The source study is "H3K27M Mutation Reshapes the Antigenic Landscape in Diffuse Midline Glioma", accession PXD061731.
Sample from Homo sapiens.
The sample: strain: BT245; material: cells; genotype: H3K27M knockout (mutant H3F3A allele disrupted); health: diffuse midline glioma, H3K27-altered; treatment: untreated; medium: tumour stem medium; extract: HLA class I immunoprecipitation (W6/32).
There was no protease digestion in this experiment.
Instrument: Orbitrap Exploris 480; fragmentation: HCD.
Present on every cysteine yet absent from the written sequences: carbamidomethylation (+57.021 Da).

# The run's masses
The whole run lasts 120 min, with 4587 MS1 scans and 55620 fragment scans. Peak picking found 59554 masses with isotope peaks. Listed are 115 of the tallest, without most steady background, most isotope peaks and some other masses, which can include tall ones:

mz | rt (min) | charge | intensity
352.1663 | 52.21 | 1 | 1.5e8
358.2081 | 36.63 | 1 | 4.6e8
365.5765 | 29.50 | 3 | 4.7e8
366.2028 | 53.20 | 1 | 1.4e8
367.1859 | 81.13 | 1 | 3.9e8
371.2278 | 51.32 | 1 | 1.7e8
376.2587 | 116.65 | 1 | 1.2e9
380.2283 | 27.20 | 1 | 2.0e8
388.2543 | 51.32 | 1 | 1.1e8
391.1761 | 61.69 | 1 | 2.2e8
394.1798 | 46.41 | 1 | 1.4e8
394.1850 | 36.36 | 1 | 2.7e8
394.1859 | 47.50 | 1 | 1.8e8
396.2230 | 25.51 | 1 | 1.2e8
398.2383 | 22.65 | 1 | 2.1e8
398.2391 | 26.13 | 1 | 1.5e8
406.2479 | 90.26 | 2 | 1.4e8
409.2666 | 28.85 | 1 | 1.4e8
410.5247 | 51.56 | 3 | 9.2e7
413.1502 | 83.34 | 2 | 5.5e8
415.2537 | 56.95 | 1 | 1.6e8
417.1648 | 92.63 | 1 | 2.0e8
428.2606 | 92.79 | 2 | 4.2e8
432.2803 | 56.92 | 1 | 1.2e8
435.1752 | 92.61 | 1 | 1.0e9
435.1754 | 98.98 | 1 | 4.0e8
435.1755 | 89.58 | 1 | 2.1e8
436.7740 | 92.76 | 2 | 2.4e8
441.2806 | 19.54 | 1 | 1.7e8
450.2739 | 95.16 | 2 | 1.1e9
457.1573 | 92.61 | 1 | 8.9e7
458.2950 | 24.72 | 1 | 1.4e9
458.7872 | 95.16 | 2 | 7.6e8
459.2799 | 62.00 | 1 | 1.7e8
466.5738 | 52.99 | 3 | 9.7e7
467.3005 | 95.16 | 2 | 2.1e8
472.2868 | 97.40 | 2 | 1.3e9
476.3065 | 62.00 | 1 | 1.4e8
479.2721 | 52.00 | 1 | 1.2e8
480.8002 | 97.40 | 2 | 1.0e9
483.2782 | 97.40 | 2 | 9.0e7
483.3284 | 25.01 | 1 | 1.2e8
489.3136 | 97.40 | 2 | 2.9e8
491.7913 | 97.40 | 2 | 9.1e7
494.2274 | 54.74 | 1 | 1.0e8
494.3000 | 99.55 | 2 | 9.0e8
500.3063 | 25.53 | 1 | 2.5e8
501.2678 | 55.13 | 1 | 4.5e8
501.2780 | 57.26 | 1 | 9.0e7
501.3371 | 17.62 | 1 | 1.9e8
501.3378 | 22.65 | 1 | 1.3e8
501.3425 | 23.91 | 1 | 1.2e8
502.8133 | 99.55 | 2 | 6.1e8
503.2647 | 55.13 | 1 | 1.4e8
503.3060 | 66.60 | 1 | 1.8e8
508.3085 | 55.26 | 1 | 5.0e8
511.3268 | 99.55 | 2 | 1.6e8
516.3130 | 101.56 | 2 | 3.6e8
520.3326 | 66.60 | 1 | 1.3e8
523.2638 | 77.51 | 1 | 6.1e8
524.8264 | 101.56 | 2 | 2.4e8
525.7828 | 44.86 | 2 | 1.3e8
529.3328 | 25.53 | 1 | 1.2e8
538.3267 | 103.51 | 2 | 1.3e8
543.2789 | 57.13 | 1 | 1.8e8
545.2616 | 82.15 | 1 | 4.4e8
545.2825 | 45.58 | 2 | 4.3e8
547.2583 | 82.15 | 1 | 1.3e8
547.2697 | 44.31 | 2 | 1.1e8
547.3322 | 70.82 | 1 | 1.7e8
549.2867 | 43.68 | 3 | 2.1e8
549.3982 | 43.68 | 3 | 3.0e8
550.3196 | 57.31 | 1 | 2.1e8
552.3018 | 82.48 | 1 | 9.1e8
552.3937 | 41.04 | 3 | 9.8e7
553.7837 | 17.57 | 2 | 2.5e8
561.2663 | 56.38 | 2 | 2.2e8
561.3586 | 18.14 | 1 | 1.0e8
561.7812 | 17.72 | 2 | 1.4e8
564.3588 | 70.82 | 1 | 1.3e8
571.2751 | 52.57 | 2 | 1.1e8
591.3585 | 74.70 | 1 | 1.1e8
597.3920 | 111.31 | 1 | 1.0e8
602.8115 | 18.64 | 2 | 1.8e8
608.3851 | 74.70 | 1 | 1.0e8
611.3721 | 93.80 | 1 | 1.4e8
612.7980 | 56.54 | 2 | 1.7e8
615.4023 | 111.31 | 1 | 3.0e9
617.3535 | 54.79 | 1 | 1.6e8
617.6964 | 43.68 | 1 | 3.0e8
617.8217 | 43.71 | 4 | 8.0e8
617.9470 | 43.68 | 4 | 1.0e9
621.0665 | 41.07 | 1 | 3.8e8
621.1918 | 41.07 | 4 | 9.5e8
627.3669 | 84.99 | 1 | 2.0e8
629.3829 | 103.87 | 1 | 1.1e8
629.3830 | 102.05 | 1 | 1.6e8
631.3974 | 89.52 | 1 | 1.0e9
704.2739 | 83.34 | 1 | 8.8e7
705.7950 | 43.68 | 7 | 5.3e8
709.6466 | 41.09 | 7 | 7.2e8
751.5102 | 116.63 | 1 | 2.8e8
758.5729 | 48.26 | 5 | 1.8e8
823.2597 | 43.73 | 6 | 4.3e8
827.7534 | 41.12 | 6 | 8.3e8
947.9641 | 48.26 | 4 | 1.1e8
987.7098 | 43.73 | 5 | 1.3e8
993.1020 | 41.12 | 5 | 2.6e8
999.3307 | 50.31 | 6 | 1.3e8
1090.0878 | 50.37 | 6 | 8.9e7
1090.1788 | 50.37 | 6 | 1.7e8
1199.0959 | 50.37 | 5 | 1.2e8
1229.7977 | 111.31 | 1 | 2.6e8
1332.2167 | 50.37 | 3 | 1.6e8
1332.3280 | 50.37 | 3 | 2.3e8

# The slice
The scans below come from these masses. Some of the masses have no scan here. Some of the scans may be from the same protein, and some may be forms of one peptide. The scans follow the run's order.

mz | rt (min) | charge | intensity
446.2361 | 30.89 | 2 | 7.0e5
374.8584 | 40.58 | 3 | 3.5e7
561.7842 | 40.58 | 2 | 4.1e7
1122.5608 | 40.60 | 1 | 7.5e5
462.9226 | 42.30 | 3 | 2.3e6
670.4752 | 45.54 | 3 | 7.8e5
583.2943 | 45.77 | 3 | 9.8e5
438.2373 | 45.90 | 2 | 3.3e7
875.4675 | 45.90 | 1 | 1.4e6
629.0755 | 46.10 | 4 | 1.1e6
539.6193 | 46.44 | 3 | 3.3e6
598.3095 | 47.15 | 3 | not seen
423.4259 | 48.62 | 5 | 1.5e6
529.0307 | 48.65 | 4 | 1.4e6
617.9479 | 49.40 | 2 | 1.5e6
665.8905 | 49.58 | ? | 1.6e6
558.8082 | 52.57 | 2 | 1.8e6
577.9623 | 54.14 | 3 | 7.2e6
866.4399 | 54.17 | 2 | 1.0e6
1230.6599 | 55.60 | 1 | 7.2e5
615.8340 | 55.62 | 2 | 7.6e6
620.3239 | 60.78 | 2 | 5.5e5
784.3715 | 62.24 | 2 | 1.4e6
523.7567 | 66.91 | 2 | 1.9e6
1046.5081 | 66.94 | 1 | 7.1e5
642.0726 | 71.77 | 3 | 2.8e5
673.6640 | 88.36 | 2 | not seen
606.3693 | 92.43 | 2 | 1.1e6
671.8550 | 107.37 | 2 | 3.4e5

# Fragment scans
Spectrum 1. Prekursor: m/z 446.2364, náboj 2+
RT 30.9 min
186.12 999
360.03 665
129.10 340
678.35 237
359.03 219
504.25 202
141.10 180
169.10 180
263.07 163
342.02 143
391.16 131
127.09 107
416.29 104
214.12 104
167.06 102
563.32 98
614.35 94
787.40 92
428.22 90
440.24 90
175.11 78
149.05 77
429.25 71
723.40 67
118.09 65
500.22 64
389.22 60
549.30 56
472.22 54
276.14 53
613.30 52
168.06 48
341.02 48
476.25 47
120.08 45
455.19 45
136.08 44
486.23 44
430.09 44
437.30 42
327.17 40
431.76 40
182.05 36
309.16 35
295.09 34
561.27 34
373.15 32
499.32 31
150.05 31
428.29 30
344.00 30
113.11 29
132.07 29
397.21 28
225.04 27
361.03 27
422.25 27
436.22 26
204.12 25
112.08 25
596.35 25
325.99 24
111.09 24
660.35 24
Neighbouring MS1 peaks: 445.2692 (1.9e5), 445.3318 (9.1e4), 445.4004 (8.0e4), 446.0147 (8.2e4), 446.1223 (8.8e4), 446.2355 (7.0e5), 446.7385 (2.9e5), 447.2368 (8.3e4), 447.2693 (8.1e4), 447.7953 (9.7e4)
Peak identities: 118.09 [y1], 175.11 [y2], 186.12 [a2], 214.12 [b2], 391.16 [internal-DM[+15.9949]K], 416.29 [y4], 499.32 [y5-CH4SO], 504.25 [internal-DM[+15.9949]KI], 563.32 [y5], 614.35 [y6-CH4SO], 678.35 [y6]
Interpretation: NVDM[+15.9949]KIGV 0.99

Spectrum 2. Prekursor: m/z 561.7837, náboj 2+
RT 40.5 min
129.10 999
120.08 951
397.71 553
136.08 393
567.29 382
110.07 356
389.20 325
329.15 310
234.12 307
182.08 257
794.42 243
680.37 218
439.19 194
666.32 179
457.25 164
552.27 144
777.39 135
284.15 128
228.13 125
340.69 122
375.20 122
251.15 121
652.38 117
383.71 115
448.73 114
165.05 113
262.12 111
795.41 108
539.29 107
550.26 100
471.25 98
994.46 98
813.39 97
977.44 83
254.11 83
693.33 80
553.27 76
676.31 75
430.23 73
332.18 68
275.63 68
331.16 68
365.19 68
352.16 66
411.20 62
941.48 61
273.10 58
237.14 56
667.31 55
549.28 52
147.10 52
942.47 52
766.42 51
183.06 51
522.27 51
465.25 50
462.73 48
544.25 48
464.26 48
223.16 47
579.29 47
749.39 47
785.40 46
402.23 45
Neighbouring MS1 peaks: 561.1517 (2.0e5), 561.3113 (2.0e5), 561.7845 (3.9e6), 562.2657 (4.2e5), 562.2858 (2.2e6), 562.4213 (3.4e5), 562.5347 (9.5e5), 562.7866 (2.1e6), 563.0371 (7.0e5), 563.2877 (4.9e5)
Peak identities: 110.07 [H immonium], 120.08 [F immonium], 136.08 [Y immonium], 182.08 [y1], 223.16 [internal-HL-CO], 228.13 [internal-LN], 234.12 [internal-NF-CO], 237.14 [internal-VH], 251.15 [internal-HL], 262.12 [internal-NF], 275.63 [b5-NH3++], 284.15 [b5++], 329.15 [y2], 331.16 [b3], 332.18 [b6-NH3++], 340.69 [b6++], 352.16 [internal-DVH], 365.19 [internal-HLN], 375.20 [internal-LNF], 389.20 [b7-NH3++], 397.71 [b7++], 402.23 [a4], 430.23 [b4], 439.19 [internal-SDVH], 462.73 [b8-NH3++], 464.26 [internal-VHLN], 465.25 [internal-DVHL], 471.25 [b8++], 539.29 [a5], 549.28 [b5-H2O], 550.26 [b5-NH3], 553.27 [p-NH3++], 567.29 [b5], 652.38 [a6], 676.31 [y5-NH3], 680.37 [b6], 693.33 [y5], 766.42 [a7], 777.39 [b7-NH3], 794.42 [b7], 941.48 [b8], 977.44 [y8-NH3], 994.46 [y8]
Interpretation: KSDVHLNFY 0.99

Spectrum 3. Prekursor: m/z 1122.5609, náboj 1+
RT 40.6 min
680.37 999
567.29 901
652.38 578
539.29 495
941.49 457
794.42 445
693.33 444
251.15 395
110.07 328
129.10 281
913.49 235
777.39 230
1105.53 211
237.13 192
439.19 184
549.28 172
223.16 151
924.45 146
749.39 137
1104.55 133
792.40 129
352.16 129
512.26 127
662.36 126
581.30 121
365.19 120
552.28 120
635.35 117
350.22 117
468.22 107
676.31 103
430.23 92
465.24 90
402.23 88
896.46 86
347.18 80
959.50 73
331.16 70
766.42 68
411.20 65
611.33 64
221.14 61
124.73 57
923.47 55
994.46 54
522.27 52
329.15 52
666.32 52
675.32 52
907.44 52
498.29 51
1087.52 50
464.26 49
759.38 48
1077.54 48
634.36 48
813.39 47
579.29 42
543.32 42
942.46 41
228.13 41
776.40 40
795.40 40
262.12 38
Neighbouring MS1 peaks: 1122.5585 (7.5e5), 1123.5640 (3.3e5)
Same neutral mass as scan 2, in a different charge state and at about the same time. Recurring here: scan 2's b4, b5, b6, b7, b8, y2, y5 and y8.
Peak identities: 110.07 [H immonium], 223.16 [internal-HL-CO], 228.13 [internal-LN], 237.13 [internal-VH], 251.15 [internal-HL], 262.12 [internal-NF], 329.15 [y2], 331.16 [b3], 350.22 [internal-VHL], 352.16 [internal-DVH], 365.19 [internal-HLN], 402.23 [a4], 430.23 [b4], 439.19 [internal-SDVH], 464.26 [internal-VHLN], 465.24 [internal-DVHL], 512.26 [internal-HLNF], 539.29 [a5], 549.28 [b5-H2O], 567.29 [b5], 652.38 [a6], 662.36 [b6-H2O], 676.31 [y5-NH3], 680.37 [b6], 693.33 [y5], 766.42 [a7], 776.40 [b7-H2O], 777.39 [b7-NH3], 792.40 [y6], 794.42 [b7], 907.44 [y7], 913.49 [a8], 923.47 [b8-H2O], 924.45 [b8-NH3], 941.49 [b8], 994.46 [y8], 1104.55 [p-H2O], 1105.53 [p-NH3]
Interpretation: KSDVHLNFY 0.99

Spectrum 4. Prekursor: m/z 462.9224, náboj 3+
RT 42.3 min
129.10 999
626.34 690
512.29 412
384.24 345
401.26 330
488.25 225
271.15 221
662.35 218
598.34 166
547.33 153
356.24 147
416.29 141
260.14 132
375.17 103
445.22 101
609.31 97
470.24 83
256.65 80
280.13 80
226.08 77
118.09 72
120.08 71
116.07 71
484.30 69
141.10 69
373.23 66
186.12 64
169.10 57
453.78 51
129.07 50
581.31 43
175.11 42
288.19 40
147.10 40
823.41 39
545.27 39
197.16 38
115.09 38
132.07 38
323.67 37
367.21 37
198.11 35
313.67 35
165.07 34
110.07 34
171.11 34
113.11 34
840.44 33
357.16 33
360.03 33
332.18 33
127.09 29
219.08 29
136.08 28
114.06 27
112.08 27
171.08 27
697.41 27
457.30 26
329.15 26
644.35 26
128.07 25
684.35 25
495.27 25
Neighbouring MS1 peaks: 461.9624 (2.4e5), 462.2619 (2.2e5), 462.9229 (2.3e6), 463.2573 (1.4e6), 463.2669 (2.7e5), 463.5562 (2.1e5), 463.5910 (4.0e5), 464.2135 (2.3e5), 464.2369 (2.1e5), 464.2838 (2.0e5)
Compared with scan 1, this peptide measures about 495.29 Da heavier. Recurring here: scan 1's y1, y2 and y4.
Peak identities: 118.09 [y1], 171.11 [internal-IG], 175.11 [y2], 256.65 [b4++], 260.14 [internal-MK], 271.15 [b2], 288.19 [y3], 313.67 [b5++], 329.15 [internal-NVD], 356.24 [a3], 367.21 [b3-NH3], 373.23 [internal-MKI], 375.17 [internal-DMK], 384.24 [b3], 416.29 [y4], 484.30 [a4], 488.25 [internal-DMKI], 495.27 [b4-NH3], 512.29 [b4], 547.33 [y5], 598.34 [a5], 609.31 [b5-NH3], 626.34 [b5], 644.35 [y6-H2O], 662.35 [y6], 823.41 [b7-NH3], 840.44 [b7]
Interpretation: RNLQNVDMKIGV 0.99

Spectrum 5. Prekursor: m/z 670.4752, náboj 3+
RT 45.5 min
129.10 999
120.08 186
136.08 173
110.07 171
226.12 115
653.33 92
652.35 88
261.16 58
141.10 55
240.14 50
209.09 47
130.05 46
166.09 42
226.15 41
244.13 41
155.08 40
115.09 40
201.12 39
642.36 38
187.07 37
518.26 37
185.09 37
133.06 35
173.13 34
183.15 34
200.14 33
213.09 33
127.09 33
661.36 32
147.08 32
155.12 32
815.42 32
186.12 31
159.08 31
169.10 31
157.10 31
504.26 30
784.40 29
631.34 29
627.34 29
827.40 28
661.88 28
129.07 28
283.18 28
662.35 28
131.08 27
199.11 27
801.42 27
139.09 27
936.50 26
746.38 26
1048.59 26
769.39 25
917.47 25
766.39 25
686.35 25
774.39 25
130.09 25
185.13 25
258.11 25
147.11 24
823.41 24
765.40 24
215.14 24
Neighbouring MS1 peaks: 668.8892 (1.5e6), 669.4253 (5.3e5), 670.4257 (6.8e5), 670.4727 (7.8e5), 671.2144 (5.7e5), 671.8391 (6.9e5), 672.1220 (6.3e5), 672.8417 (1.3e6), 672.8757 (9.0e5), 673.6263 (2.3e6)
Peak identities: no ion series assigned
Interpretation: unidentified

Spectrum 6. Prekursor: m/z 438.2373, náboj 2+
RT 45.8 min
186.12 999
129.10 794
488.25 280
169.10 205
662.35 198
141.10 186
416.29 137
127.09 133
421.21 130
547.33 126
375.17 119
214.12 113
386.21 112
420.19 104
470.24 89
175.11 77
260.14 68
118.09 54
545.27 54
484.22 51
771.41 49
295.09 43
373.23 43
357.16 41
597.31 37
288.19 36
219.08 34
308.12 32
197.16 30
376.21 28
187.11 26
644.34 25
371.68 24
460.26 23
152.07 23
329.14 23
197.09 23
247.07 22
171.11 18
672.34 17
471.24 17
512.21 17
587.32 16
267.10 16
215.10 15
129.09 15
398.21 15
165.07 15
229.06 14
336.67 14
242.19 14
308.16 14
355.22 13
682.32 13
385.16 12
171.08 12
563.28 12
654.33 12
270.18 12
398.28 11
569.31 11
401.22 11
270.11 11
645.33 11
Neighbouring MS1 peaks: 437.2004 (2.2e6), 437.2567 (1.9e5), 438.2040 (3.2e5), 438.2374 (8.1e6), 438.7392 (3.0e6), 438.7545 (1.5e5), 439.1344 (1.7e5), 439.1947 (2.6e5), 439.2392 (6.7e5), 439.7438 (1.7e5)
Relative to scan 1, this peptide measures about 16.00 Da lighter. The peaks in common include that scan's b2, y1, y2 and y4. Shifted by that mass: that scan's y5 to 547.33, y6 to 662.35.
Peak identities: 118.09 [y1], 175.11 [y2], 186.12 [a2], 197.09 [b2-NH3], 214.12 [b2], 270.18 [y3-H2O], 288.19 [y3], 329.14 [b3], 373.23 [internal-MKI], 375.17 [internal-DMK], 398.28 [y4-H2O], 416.29 [y4], 488.25 [internal-DMKI], 547.33 [y5], 644.34 [y6-H2O], 645.33 [y6-NH3], 662.35 [y6]
Interpretation: NVDMKIGV 0.99

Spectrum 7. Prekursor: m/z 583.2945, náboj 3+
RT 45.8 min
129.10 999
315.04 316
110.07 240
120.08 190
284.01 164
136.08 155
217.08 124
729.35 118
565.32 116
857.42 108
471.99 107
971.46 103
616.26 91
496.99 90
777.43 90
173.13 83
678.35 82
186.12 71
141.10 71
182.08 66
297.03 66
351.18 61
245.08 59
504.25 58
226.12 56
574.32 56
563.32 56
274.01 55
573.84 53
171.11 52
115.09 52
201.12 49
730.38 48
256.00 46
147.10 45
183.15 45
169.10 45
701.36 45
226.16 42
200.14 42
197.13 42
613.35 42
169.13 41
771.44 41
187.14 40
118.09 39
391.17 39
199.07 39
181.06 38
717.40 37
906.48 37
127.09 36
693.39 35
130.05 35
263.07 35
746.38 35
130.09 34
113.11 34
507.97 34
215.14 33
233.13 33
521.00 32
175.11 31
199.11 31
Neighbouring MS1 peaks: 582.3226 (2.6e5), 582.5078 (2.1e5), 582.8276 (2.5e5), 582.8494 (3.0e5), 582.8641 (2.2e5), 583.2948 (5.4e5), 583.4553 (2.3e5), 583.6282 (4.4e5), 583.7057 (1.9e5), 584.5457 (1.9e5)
Against scan 1, this peptide measures about 856.40 Da heavier. The peaks in common include that scan's y1, y2, y5 and y6.
Peak identities: 118.09 [y1], 175.11 [y2], 217.08 [a2], 245.08 [b2], 563.32 [y5], 616.26 [b5], 678.35 [y6], 729.35 [b6], 777.43 [y7], 857.42 [b7], 971.46 [b8]
Interpretation: DETRNLQNVDM[+15.9949]KIGV 0.99

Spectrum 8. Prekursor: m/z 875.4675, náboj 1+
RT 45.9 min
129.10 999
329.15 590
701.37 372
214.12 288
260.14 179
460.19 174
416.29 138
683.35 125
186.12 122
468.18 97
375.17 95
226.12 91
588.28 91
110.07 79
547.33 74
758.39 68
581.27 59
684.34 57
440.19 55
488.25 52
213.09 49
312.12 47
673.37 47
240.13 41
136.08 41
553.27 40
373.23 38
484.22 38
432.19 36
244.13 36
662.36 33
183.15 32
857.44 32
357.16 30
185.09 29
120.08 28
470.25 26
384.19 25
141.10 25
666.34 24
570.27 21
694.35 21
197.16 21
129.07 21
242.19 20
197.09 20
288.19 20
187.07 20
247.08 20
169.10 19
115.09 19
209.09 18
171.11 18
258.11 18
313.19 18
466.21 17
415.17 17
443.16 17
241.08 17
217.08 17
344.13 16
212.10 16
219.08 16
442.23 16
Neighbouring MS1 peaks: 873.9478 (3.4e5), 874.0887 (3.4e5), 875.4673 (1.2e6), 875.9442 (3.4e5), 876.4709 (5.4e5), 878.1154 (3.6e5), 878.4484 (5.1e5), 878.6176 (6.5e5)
The same neutral mass as scan 6, in a different charge state and at about the same time. Shared peaks include scan 6's b2, b3, y3, y4, y5 and y6.
Peak identities: 171.11 [internal-IG], 186.12 [a2], 214.12 [b2], 219.08 [internal-DM-CO], 242.19 [internal-KI], 247.08 [internal-DM], 260.14 [internal-MK], 288.19 [y3], 329.15 [b3], 373.23 [internal-MKI], 375.17 [internal-DMK], 416.29 [y4], 432.19 [a4], 443.16 [b4-NH3], 460.19 [b4], 488.25 [internal-DMKI], 547.33 [y5], 570.27 [b5-H2O], 588.28 [b5], 662.36 [y6], 673.37 [a6], 683.35 [b6-H2O], 684.34 [b6-NH3], 701.37 [b6], 758.39 [b7]
Interpretation: NVDMKIGV 0.99

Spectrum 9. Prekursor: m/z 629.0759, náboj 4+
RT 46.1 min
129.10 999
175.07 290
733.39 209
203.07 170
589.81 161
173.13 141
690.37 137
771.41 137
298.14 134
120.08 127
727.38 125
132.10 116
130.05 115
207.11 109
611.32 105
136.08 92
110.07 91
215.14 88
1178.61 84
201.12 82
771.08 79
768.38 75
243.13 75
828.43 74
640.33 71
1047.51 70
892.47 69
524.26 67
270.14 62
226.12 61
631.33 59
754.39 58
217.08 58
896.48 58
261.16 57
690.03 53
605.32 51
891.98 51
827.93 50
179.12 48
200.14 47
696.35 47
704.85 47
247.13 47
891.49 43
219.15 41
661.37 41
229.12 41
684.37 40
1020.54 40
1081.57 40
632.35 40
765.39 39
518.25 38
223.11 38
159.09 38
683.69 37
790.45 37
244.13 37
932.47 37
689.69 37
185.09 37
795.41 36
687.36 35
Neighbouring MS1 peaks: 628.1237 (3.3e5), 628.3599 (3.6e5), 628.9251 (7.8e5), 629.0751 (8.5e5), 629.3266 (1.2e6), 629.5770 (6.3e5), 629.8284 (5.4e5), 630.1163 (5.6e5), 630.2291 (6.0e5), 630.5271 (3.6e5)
Peak identities: 120.08 [F immonium], 132.10 [y1], 136.08 [Y immonium], 173.13 [internal-SI-CO], 175.07 [a2], 200.14 [internal-AK], 201.12 [internal-SI], 203.07 [b2], 215.14 [internal-IE-CO], 217.08 [internal-ES], 229.12 [y2-H2O], 243.13 [internal-IE], 247.13 [y2], 298.14 [b3-H2O], 589.81 [y10++], 605.32 [y5], 631.33 [y11-H2O++], 640.33 [y11++], 661.37 [y17+++], 690.37 [y18+++], 696.35 [y12-NH3++], 704.85 [y12++], 733.39 [y19+++], 754.39 [y13++], 768.38 [y6], 771.08 [y20+++], 771.41 [y20+++ isotope], 827.93 [y14++], 828.43 [y14++ isotope], 891.98 [y15++], 896.48 [y7], 1081.57 [y9], 1178.61 [y10]
Interpretation: DSIESAKKFVETPGQKYKETDL 0.99

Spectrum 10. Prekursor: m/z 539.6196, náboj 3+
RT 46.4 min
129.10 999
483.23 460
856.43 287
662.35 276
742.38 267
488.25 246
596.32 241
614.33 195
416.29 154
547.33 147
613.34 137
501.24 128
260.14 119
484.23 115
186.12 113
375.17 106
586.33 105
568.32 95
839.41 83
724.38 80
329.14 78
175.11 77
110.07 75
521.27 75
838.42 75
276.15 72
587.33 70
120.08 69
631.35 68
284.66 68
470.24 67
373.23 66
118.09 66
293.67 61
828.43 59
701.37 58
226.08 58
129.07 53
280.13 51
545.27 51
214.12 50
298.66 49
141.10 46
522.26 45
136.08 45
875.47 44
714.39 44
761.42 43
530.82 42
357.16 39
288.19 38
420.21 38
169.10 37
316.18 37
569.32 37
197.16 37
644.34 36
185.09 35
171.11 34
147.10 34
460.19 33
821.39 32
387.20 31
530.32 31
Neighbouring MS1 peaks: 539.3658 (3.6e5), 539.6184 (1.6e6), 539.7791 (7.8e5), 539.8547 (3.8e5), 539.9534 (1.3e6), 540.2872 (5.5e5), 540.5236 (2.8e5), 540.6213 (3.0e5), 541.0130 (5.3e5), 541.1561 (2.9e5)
Relative to scan 4, the neutral mass is about 230.09 Da heavier. The peaks in common include scan 4's y1, y2, y3, y4, y5 and y6. Moved by the same mass: scan 4's b2 to 501.24 (b4 here), b3 to 614.33 (b5 here), b4 to 742.38 (b6 here), b5 to 856.43 (b7 here).
Peak identities: 118.09 [y1], 171.11 [internal-IG], 175.11 [y2], 186.12 [internal-NV-CO], 214.12 [internal-NV], 260.14 [internal-MK], 288.19 [y3], 298.66 [b5-H2O++], 329.14 [internal-NVD], 373.23 [internal-MKI], 375.17 [internal-DMK], 387.20 [b3], 416.29 [y4], 420.21 [b7-NH3++], 460.19 [internal-NVDM], 483.23 [b4-H2O], 488.25 [internal-DMKI], 501.24 [b4], 547.33 [y5], 586.33 [a5], 596.32 [b5-H2O], 614.33 [b5], 644.34 [y6-H2O], 662.35 [y6], 714.39 [a6], 724.38 [b6-H2O], 742.38 [b6], 761.42 [y7], 828.43 [a7], 838.42 [b7-H2O], 839.41 [b7-NH3], 856.43 [b7], 875.47 [y8]
Interpretation: ETRNLQNVDMKIGV 0.99

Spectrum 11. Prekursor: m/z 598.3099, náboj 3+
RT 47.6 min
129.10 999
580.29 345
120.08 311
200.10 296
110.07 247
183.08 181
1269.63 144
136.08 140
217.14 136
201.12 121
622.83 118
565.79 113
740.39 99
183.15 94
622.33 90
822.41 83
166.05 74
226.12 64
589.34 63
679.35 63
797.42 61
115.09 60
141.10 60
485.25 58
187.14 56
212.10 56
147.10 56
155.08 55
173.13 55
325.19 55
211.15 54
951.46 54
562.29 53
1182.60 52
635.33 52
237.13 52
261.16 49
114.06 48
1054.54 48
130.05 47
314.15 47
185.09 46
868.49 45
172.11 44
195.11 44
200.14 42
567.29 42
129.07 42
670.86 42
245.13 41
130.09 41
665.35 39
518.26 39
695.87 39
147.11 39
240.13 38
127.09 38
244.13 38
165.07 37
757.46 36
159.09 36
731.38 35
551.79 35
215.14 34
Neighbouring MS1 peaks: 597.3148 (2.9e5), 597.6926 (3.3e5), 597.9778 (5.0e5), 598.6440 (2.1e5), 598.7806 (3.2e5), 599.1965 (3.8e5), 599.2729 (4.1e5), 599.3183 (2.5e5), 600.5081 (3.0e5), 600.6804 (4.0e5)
Peak identities: 110.07 [H immonium], 120.08 [F immonium], 172.11 [a2], 183.08 [b2-NH3], 200.10 [b2], 237.13 [y2], 314.15 [b3], 325.19 [internal-NPL], 635.33 [y11++], 731.38 [y13-H2O++], 740.39 [y13++], 797.42 [y14++], 868.49 [y7], 1054.54 [y9], 1182.60 [y10], 1269.63 [y11]
Interpretation: AQNPLSQADRPHQLFA 0.90

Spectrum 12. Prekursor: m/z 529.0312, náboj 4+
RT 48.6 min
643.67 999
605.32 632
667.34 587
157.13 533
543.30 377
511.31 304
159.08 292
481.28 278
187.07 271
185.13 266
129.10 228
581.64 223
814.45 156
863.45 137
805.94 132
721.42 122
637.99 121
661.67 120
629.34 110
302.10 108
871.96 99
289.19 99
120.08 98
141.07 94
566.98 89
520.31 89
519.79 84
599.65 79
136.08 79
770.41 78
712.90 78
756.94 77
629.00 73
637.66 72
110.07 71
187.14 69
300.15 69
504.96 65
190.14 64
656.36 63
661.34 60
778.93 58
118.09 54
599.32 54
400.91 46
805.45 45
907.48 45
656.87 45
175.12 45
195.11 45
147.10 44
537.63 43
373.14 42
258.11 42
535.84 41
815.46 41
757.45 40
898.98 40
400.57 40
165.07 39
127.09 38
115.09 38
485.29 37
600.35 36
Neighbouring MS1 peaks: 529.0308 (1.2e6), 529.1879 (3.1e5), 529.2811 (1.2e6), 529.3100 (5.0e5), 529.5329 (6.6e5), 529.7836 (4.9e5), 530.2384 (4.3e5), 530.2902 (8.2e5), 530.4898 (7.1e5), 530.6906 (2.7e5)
Peak identities: 157.13 [a2], 159.08 [internal-AD-CO], 185.13 [b2], 187.07 [internal-AD], 258.11 [internal-ADA], 300.15 [b3], 302.10 [internal-DAD], 373.14 [internal-ADAD], 400.57 [y9+++], 400.91 [y9+++ isotope], 481.28 [y11+++], 543.30 [y13+++], 581.64 [y14+++], 605.32 [y15+++], 643.67 [y16+++], 667.34 [y17+++], 712.90 [y11-NH3++], 721.42 [y11++], 770.41 [y12-NH3++], 778.93 [y12++], 805.94 [y13-NH3++], 814.45 [y13++], 863.45 [y14-NH3++], 871.96 [y14++], 907.48 [y15++]
Interpretation: LADADADLEERLKNLRRD 0.99

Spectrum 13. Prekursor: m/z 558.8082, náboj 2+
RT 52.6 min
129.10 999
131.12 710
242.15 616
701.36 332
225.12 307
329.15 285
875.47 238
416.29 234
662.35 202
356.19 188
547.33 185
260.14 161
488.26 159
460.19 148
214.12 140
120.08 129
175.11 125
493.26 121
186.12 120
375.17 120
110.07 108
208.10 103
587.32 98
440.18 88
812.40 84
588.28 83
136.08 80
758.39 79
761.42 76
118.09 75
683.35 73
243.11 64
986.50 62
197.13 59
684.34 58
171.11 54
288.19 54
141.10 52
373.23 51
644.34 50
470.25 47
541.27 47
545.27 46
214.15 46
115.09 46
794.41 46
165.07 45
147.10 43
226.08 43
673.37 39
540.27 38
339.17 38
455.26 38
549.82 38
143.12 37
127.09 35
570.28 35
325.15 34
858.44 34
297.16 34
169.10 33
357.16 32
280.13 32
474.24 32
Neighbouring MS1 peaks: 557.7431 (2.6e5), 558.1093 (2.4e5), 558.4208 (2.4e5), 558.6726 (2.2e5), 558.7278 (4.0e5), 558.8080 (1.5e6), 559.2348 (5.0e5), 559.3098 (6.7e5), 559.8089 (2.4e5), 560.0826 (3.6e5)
Relative to scan 8, this peptide measures about 241.14 Da heavier. The peaks in common include that scan's y3, y4, y5 and y6. Shifted by that mass: that scan's b2 to 455.26 (b4 here), b3 to 570.28 (b5 here).
Peak identities: 118.09 [y1], 175.11 [y2], 214.15 [a2], 225.12 [b2-NH3], 242.15 [b2], 288.19 [y3], 329.15 [internal-NVD], 339.17 [b3-NH3], 356.19 [b3], 373.23 [internal-MKI], 375.17 [internal-DMK], 416.29 [y4], 455.26 [b4], 460.19 [internal-NVDM], 474.24 [internal-VDMK], 488.26 [internal-DMKI], 493.26 [y9-H2O++], 547.33 [y5], 570.28 [b5], 644.34 [y6-H2O], 662.35 [y6], 761.42 [y7], 812.40 [b7-NH3], 858.44 [y8-NH3], 875.47 [y8], 986.50 [y9-NH3]
Interpretation: LQNVDMKIGV 0.99

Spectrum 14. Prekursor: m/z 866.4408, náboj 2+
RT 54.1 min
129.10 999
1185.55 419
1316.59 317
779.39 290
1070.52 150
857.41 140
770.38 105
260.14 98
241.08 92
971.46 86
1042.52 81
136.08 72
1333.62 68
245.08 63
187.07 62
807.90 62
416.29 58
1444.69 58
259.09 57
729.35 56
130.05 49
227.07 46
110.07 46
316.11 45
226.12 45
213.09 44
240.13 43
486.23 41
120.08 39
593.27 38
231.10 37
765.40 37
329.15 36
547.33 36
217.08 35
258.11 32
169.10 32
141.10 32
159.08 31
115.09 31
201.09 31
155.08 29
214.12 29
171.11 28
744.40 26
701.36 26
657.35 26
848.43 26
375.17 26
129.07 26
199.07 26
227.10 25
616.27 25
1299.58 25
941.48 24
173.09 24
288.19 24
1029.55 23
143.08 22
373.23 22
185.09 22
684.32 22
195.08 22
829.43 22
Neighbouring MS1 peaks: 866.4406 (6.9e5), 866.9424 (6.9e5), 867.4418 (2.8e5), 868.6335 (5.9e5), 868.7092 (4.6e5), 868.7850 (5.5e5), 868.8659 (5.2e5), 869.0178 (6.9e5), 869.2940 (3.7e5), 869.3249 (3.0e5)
Compared with scan 7, the neutral mass is about 15.99 Da lighter. Shared peaks include scan 7's b2, b5, b6, b7 and b8. Shifted by that mass: that scan's y5 to 547.33.
Peak identities: 171.11 [internal-IG], 213.09 [internal-ET-H2O], 214.12 [internal-NV], 217.08 [a2], 227.07 [b2-H2O], 231.10 [internal-ET], 245.08 [b2], 260.14 [internal-MK], 288.19 [y3], 329.15 [internal-NVD], 373.23 [internal-MKI], 375.17 [internal-DMK], 416.29 [y4], 486.23 [b8++], 547.33 [y5], 593.27 [b10++], 616.27 [b5], 701.36 [a6], 729.35 [b6], 744.40 [y13++], 770.38 [b13-H2O++], 779.39 [b13++], 807.90 [b14++], 857.41 [b7], 971.46 [b8], 1070.52 [b9], 1185.55 [b10], 1316.59 [b11], 1444.69 [b12]
Interpretation: DETRNLQNVDMKIGV 0.99

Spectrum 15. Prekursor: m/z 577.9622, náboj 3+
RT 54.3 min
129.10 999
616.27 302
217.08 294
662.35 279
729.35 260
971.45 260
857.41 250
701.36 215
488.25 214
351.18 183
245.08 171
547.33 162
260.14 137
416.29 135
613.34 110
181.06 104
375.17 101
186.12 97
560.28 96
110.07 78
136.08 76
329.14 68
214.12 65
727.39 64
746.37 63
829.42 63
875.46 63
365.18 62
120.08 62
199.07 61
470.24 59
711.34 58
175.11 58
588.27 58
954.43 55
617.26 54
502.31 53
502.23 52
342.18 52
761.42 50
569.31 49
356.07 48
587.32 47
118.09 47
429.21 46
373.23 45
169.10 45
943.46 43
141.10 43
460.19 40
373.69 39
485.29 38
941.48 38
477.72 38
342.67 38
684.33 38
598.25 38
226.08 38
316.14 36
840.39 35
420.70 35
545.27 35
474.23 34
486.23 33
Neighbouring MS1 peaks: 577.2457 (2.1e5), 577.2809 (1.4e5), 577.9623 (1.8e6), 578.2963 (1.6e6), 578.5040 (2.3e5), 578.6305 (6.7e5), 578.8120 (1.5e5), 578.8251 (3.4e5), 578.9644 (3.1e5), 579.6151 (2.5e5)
Same neutral mass as scan 14, in a different charge state and at about the same time. The peaks in common include that scan's b2, b5, b6, b7, b8, b8++, y4 and y5.
Peak identities: 118.09 [y1], 175.11 [y2], 186.12 [internal-NV-CO], 214.12 [internal-NV], 217.08 [a2], 245.08 [b2], 260.14 [internal-MK], 329.14 [internal-NVD], 342.18 [internal-QNV], 365.18 [b6++], 373.23 [internal-MKI], 375.17 [internal-DMK], 416.29 [y4], 420.70 [b7-NH3++], 429.21 [b7++], 460.19 [internal-NVDM], 474.23 [a4], 477.72 [b8-NH3++], 485.29 [internal-TRNL], 486.23 [b8++], 488.25 [internal-DMKI], 502.23 [b4], 547.33 [y5], 588.27 [a5], 598.25 [b5-H2O], 616.27 [b5], 662.35 [y6], 701.36 [a6], 711.34 [b6-H2O], 729.35 [b6], 761.42 [y7], 829.42 [a7], 840.39 [b7-NH3], 857.41 [b7], 875.46 [y8], 943.46 [a8], 954.43 [b8-NH3], 971.45 [b8]
Interpretation: DETRNLQNVDMKIGV 0.99

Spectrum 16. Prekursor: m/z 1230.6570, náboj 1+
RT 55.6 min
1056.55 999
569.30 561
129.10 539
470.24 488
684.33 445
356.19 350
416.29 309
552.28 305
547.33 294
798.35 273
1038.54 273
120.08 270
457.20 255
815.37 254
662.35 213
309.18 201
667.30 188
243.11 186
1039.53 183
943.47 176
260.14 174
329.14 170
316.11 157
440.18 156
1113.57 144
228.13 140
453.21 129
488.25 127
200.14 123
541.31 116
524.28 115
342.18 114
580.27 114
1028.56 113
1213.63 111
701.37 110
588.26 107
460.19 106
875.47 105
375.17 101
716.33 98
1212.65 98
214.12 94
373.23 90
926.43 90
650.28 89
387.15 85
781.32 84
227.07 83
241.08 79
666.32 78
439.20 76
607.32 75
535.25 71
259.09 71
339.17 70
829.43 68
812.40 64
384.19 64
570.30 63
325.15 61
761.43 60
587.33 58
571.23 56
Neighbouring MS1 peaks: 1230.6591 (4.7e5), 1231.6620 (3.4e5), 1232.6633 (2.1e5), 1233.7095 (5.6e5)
Against scan 13, the neutral mass is about 114.05 Da heavier. The peaks in common include scan 13's y4, y5, y6, y7 and y8. Moved by the same mass: that scan's b2 to 356.19 (b3 here), b3 to 470.24 (b4 here), b4 to 569.30 (b5 here), b5 to 684.33 (b6 here).
Peak identities: 200.14 [a2], 214.12 [internal-NV], 228.13 [b2], 243.11 [internal-QN], 260.14 [internal-MK], 329.14 [internal-NVD], 342.18 [internal-QNV], 356.19 [b3], 373.23 [internal-MKI], 375.17 [internal-DMK], 416.29 [y4], 457.20 [internal-QNVD], 460.19 [internal-NVDM], 470.24 [b4], 488.25 [internal-DMKI], 541.31 [a5], 547.33 [y5], 552.28 [b5-NH3], 569.30 [b5], 662.35 [y6], 666.32 [b6-H2O], 667.30 [b6-NH3], 684.33 [b6], 761.43 [y7], 798.35 [b7-NH3], 815.37 [b7], 875.47 [y8], 926.43 [b8-NH3], 943.47 [b8], 1028.56 [a9], 1038.54 [b9-H2O], 1039.53 [b9-NH3], 1056.55 [b9], 1113.57 [b10], 1212.65 [p-H2O], 1213.63 [p-NH3]
Interpretation: NLQNVDMKIGV 0.99

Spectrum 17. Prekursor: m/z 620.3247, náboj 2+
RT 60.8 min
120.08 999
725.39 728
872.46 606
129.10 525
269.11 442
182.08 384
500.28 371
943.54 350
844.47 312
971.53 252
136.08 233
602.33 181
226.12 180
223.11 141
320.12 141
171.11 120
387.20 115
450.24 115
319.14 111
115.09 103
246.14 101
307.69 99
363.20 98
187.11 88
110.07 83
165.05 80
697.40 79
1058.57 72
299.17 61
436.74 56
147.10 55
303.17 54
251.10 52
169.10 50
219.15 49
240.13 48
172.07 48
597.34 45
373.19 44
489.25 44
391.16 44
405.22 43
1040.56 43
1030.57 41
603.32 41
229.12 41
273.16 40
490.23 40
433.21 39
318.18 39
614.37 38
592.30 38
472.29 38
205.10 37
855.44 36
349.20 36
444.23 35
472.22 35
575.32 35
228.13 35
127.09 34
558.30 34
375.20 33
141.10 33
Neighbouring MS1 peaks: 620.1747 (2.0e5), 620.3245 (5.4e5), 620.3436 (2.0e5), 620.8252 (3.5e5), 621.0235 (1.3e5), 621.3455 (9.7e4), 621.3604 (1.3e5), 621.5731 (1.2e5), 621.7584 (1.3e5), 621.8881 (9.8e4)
Peak identities: 120.08 [F immonium], 136.08 [Y immonium], 169.10 [internal-VS-H2O], 182.08 [y1], 187.11 [internal-VS], 226.12 [internal-PQ], 251.10 [y2-H2O], 269.11 [y2], 299.17 [b5++], 363.20 [b6++], 373.19 [internal-PQF], 375.20 [internal-QFV], 387.20 [b3], 436.74 [b7++], 472.29 [a4], 500.28 [b4], 597.34 [b5], 697.40 [a6], 725.39 [b6], 844.47 [a7], 855.44 [b7-NH3], 872.46 [b7], 943.54 [a8], 971.53 [b8], 1030.57 [a9], 1040.56 [b9-H2O], 1058.57 [b9]
Interpretation: RTELPQFVSY 0.99

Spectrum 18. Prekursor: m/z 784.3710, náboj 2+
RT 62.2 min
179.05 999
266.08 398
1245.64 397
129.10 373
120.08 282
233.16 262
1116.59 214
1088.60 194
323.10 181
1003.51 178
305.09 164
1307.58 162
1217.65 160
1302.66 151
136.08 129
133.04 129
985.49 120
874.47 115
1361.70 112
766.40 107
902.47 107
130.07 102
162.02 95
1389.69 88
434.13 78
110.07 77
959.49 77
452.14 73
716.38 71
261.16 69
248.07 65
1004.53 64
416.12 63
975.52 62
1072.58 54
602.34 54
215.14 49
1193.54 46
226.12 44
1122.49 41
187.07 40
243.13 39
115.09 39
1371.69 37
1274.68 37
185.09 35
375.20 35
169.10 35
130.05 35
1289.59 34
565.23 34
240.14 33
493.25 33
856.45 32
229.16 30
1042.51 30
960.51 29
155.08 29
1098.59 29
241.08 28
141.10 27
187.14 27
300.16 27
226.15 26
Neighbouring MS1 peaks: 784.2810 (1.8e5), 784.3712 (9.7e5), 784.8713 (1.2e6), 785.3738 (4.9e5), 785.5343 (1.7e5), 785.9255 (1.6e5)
Peak identities: 120.08 [F immonium], 133.04 [C(cam) immonium], 179.05 [y1], 187.07 [internal-EG], 187.14 [internal-TL-CO], 215.14 [internal-TL], 233.16 [a2], 243.13 [internal-LE], 248.07 [y2-H2O], 261.16 [b2], 266.08 [y2], 300.16 [internal-LEG], 305.09 [y3-H2O], 323.10 [y3], 375.20 [b3], 434.13 [y4-H2O], 452.14 [y4], 493.25 [b8-H2O++], 565.23 [y5], 602.34 [b5], 716.38 [b6], 874.47 [a7], 902.47 [b7], 975.52 [a8], 985.49 [b8-H2O], 1003.51 [b8], 1088.60 [a9], 1098.59 [b9-H2O], 1116.59 [b9], 1193.54 [y10], 1217.65 [a10], 1245.64 [b10], 1302.66 [b11], 1307.58 [y11], 1361.70 [a12], 1371.69 [b12-H2O], 1389.69 [b12]
Interpretation: FINARNWTLEGSC 0.99

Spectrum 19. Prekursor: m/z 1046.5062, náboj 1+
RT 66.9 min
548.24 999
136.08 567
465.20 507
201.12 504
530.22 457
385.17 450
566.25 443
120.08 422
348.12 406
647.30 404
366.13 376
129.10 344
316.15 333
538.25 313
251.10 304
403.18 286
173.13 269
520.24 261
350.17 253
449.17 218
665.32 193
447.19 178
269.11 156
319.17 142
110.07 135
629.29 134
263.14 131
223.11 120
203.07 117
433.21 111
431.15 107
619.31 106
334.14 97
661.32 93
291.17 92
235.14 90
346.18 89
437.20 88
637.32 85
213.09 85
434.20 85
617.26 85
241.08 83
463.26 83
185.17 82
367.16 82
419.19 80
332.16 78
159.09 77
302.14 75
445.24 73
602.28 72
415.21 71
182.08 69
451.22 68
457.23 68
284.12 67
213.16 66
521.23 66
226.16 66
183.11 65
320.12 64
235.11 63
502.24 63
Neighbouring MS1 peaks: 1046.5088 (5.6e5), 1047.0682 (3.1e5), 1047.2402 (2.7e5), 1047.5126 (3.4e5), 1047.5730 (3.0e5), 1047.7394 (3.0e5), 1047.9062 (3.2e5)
Peak identities: 136.08 [Y immonium], 173.13 [a2], 182.08 [y1], 201.12 [b2], 251.10 [y2-H2O], 269.11 [y2], 284.12 [internal-VDS-H2O], 302.14 [internal-VDS], 316.15 [b3], 332.16 [internal-SYV-H2O], 348.12 [internal-DSY-H2O], 350.17 [internal-SYV], 366.13 [internal-DSY], 385.17 [b4-H2O], 403.18 [b4], 463.26 [y4-H2O], 465.20 [internal-VDSY], 538.25 [a5], 548.24 [b5-H2O], 566.25 [b5], 637.32 [a6], 647.30 [b6-H2O], 665.32 [b6]
Interpretation: TVDSYVISY 0.99

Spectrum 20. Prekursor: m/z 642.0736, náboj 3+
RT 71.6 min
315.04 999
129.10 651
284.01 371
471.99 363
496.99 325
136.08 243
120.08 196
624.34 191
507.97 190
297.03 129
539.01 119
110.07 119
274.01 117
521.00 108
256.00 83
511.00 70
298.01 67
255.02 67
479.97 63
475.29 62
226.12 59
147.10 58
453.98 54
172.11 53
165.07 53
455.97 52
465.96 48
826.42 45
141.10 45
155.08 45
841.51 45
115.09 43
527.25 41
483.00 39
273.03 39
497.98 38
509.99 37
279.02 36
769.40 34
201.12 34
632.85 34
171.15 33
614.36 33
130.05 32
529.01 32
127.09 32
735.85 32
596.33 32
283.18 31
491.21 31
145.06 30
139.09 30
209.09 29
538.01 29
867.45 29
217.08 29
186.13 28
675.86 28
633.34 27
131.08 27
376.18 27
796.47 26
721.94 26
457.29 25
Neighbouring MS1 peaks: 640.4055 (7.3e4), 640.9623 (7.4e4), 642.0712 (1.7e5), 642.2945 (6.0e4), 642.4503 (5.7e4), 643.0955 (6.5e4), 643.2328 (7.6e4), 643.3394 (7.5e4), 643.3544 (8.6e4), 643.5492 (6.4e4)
Peak identities: no ion series assigned
Interpretation: unknown

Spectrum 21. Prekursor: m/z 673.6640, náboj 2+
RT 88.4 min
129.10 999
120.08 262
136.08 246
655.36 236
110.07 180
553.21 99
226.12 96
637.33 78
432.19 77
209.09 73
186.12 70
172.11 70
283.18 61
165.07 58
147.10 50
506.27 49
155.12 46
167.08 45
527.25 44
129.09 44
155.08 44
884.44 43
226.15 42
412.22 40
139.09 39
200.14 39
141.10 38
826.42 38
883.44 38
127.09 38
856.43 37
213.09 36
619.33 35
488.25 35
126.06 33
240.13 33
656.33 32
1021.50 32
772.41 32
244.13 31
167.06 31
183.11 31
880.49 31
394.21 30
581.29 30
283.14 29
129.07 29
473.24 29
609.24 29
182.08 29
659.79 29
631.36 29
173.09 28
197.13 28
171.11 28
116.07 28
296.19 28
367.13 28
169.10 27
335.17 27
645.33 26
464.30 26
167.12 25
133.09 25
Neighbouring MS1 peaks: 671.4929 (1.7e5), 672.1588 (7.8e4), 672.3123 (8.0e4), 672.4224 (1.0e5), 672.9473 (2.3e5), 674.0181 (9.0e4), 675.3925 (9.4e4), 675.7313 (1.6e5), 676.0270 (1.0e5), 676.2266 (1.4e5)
Peak identities: no ion series assigned
Interpretation: unknown

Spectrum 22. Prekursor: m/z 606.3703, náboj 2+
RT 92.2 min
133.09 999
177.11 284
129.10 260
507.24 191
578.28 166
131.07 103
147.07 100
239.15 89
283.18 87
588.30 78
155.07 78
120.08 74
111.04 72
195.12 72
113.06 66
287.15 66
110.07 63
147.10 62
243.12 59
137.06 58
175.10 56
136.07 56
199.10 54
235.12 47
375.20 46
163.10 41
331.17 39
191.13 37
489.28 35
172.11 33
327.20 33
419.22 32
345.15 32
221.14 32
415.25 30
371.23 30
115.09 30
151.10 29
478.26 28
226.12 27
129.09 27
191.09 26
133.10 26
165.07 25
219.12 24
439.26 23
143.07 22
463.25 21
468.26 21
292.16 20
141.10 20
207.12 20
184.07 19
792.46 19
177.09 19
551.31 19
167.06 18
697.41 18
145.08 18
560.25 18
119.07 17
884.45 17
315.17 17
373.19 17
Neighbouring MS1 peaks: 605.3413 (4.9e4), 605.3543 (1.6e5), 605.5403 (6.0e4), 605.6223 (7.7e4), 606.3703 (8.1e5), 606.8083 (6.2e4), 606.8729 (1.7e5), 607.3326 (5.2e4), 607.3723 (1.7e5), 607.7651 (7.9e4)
Peak identities: no ion series assigned
Interpretation: unassigned

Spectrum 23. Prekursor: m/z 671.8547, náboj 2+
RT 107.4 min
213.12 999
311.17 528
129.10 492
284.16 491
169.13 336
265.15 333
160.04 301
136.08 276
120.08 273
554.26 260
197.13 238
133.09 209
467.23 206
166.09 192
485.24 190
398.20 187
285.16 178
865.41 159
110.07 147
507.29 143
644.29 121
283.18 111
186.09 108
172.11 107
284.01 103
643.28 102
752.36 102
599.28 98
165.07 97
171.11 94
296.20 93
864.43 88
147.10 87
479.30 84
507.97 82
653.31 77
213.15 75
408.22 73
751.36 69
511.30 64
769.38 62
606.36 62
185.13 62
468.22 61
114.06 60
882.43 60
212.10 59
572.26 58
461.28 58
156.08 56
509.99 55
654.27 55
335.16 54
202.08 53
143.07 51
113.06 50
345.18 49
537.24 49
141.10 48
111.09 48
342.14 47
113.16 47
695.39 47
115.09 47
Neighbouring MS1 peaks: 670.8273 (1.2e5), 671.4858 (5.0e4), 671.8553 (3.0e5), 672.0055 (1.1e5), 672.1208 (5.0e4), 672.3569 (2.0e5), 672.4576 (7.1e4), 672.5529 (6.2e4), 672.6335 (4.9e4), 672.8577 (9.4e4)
Peak identities: 114.06 [b1], 120.08 [F immonium], 166.09 [y1], 169.13 [internal-PV-CO], 171.11 [internal-VA], 185.13 [a2], 186.09 [internal-AN], 197.13 [internal-PV], 202.08 [internal-NS], 212.10 [internal-NP], 213.12 [b2], 265.15 [y2], 284.16 [b3], 285.16 [internal-VAN], 296.20 [internal-PVV], 311.17 [internal-PVN], 398.20 [b4], 408.22 [internal-PVNP], 461.28 [y4], 467.23 [b5-H2O], 485.24 [b5], 507.29 [internal-PVNPV], 554.26 [b6-H2O], 572.26 [b6], 606.36 [internal-PVNPVV], 751.36 [b8-NH3], 882.43 [b9]
Interpretation: [+42.0106]-AVANSSPVNPVVF 0.99

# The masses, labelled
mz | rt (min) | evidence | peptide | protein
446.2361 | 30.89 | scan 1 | NVDM[+15.9949]KIGV | CD44
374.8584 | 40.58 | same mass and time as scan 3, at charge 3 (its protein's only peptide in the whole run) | KSDVHLNFY | HLTF (rests on one peptide)
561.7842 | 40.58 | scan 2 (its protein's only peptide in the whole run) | KSDVHLNFY | HLTF (rests on one peptide)
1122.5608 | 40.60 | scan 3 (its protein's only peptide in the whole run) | KSDVHLNFY | HLTF (rests on one peptide)
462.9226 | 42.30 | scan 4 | RNLQNVDMKIGV | CD44
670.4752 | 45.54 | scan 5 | no label | -
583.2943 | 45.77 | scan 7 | DETRNLQNVDM[+15.9949]KIGV | CD44
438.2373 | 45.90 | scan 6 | NVDMKIGV | CD44
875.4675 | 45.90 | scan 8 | NVDMKIGV | CD44
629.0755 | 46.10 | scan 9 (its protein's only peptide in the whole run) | DSIESAKKFVETPGQKYKETDL | SSB (rests on one peptide)
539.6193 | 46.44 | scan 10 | ETRNLQNVDMKIGV | CD44
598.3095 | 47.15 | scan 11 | AQNPLSQADRPHQLFA | SF3B4
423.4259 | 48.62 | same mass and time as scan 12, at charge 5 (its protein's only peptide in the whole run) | LADADADLEERLKNLRRD | CHMP2A (rests on one peptide)
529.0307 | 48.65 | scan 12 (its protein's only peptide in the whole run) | LADADADLEERLKNLRRD | CHMP2A (rests on one peptide)
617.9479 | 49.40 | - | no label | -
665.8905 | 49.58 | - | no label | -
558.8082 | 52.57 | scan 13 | LQNVDMKIGV | CD44
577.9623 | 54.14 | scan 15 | DETRNLQNVDMKIGV | CD44
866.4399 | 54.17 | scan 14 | DETRNLQNVDMKIGV | CD44
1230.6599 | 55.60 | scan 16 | NLQNVDMKIGV | CD44
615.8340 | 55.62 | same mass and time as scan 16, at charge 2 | NLQNVDMKIGV | CD44
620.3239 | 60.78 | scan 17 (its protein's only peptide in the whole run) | RTELPQFVSY | TTLL12 (rests on one peptide)
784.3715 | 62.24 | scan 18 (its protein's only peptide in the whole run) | FINARNWTLEGSC | PFAS (rests on one peptide)
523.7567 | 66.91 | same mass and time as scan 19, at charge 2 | TVDSYVISY | TNC
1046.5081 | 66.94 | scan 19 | TVDSYVISY | TNC
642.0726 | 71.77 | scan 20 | no label | -
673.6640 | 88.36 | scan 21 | no label | -
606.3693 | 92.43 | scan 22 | no label | -
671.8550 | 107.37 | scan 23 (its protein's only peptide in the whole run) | [+42.0106]-AVANSSPVNPVVF | PPIH (rests on one peptide)

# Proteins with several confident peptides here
- Scans 1, 4, 6, 7, 8, 10, 13, 14, 15 and 16: 6 peptides of CD44 antigen (CD44, P16070). These scans cover residues 728-742 of its 742 residues.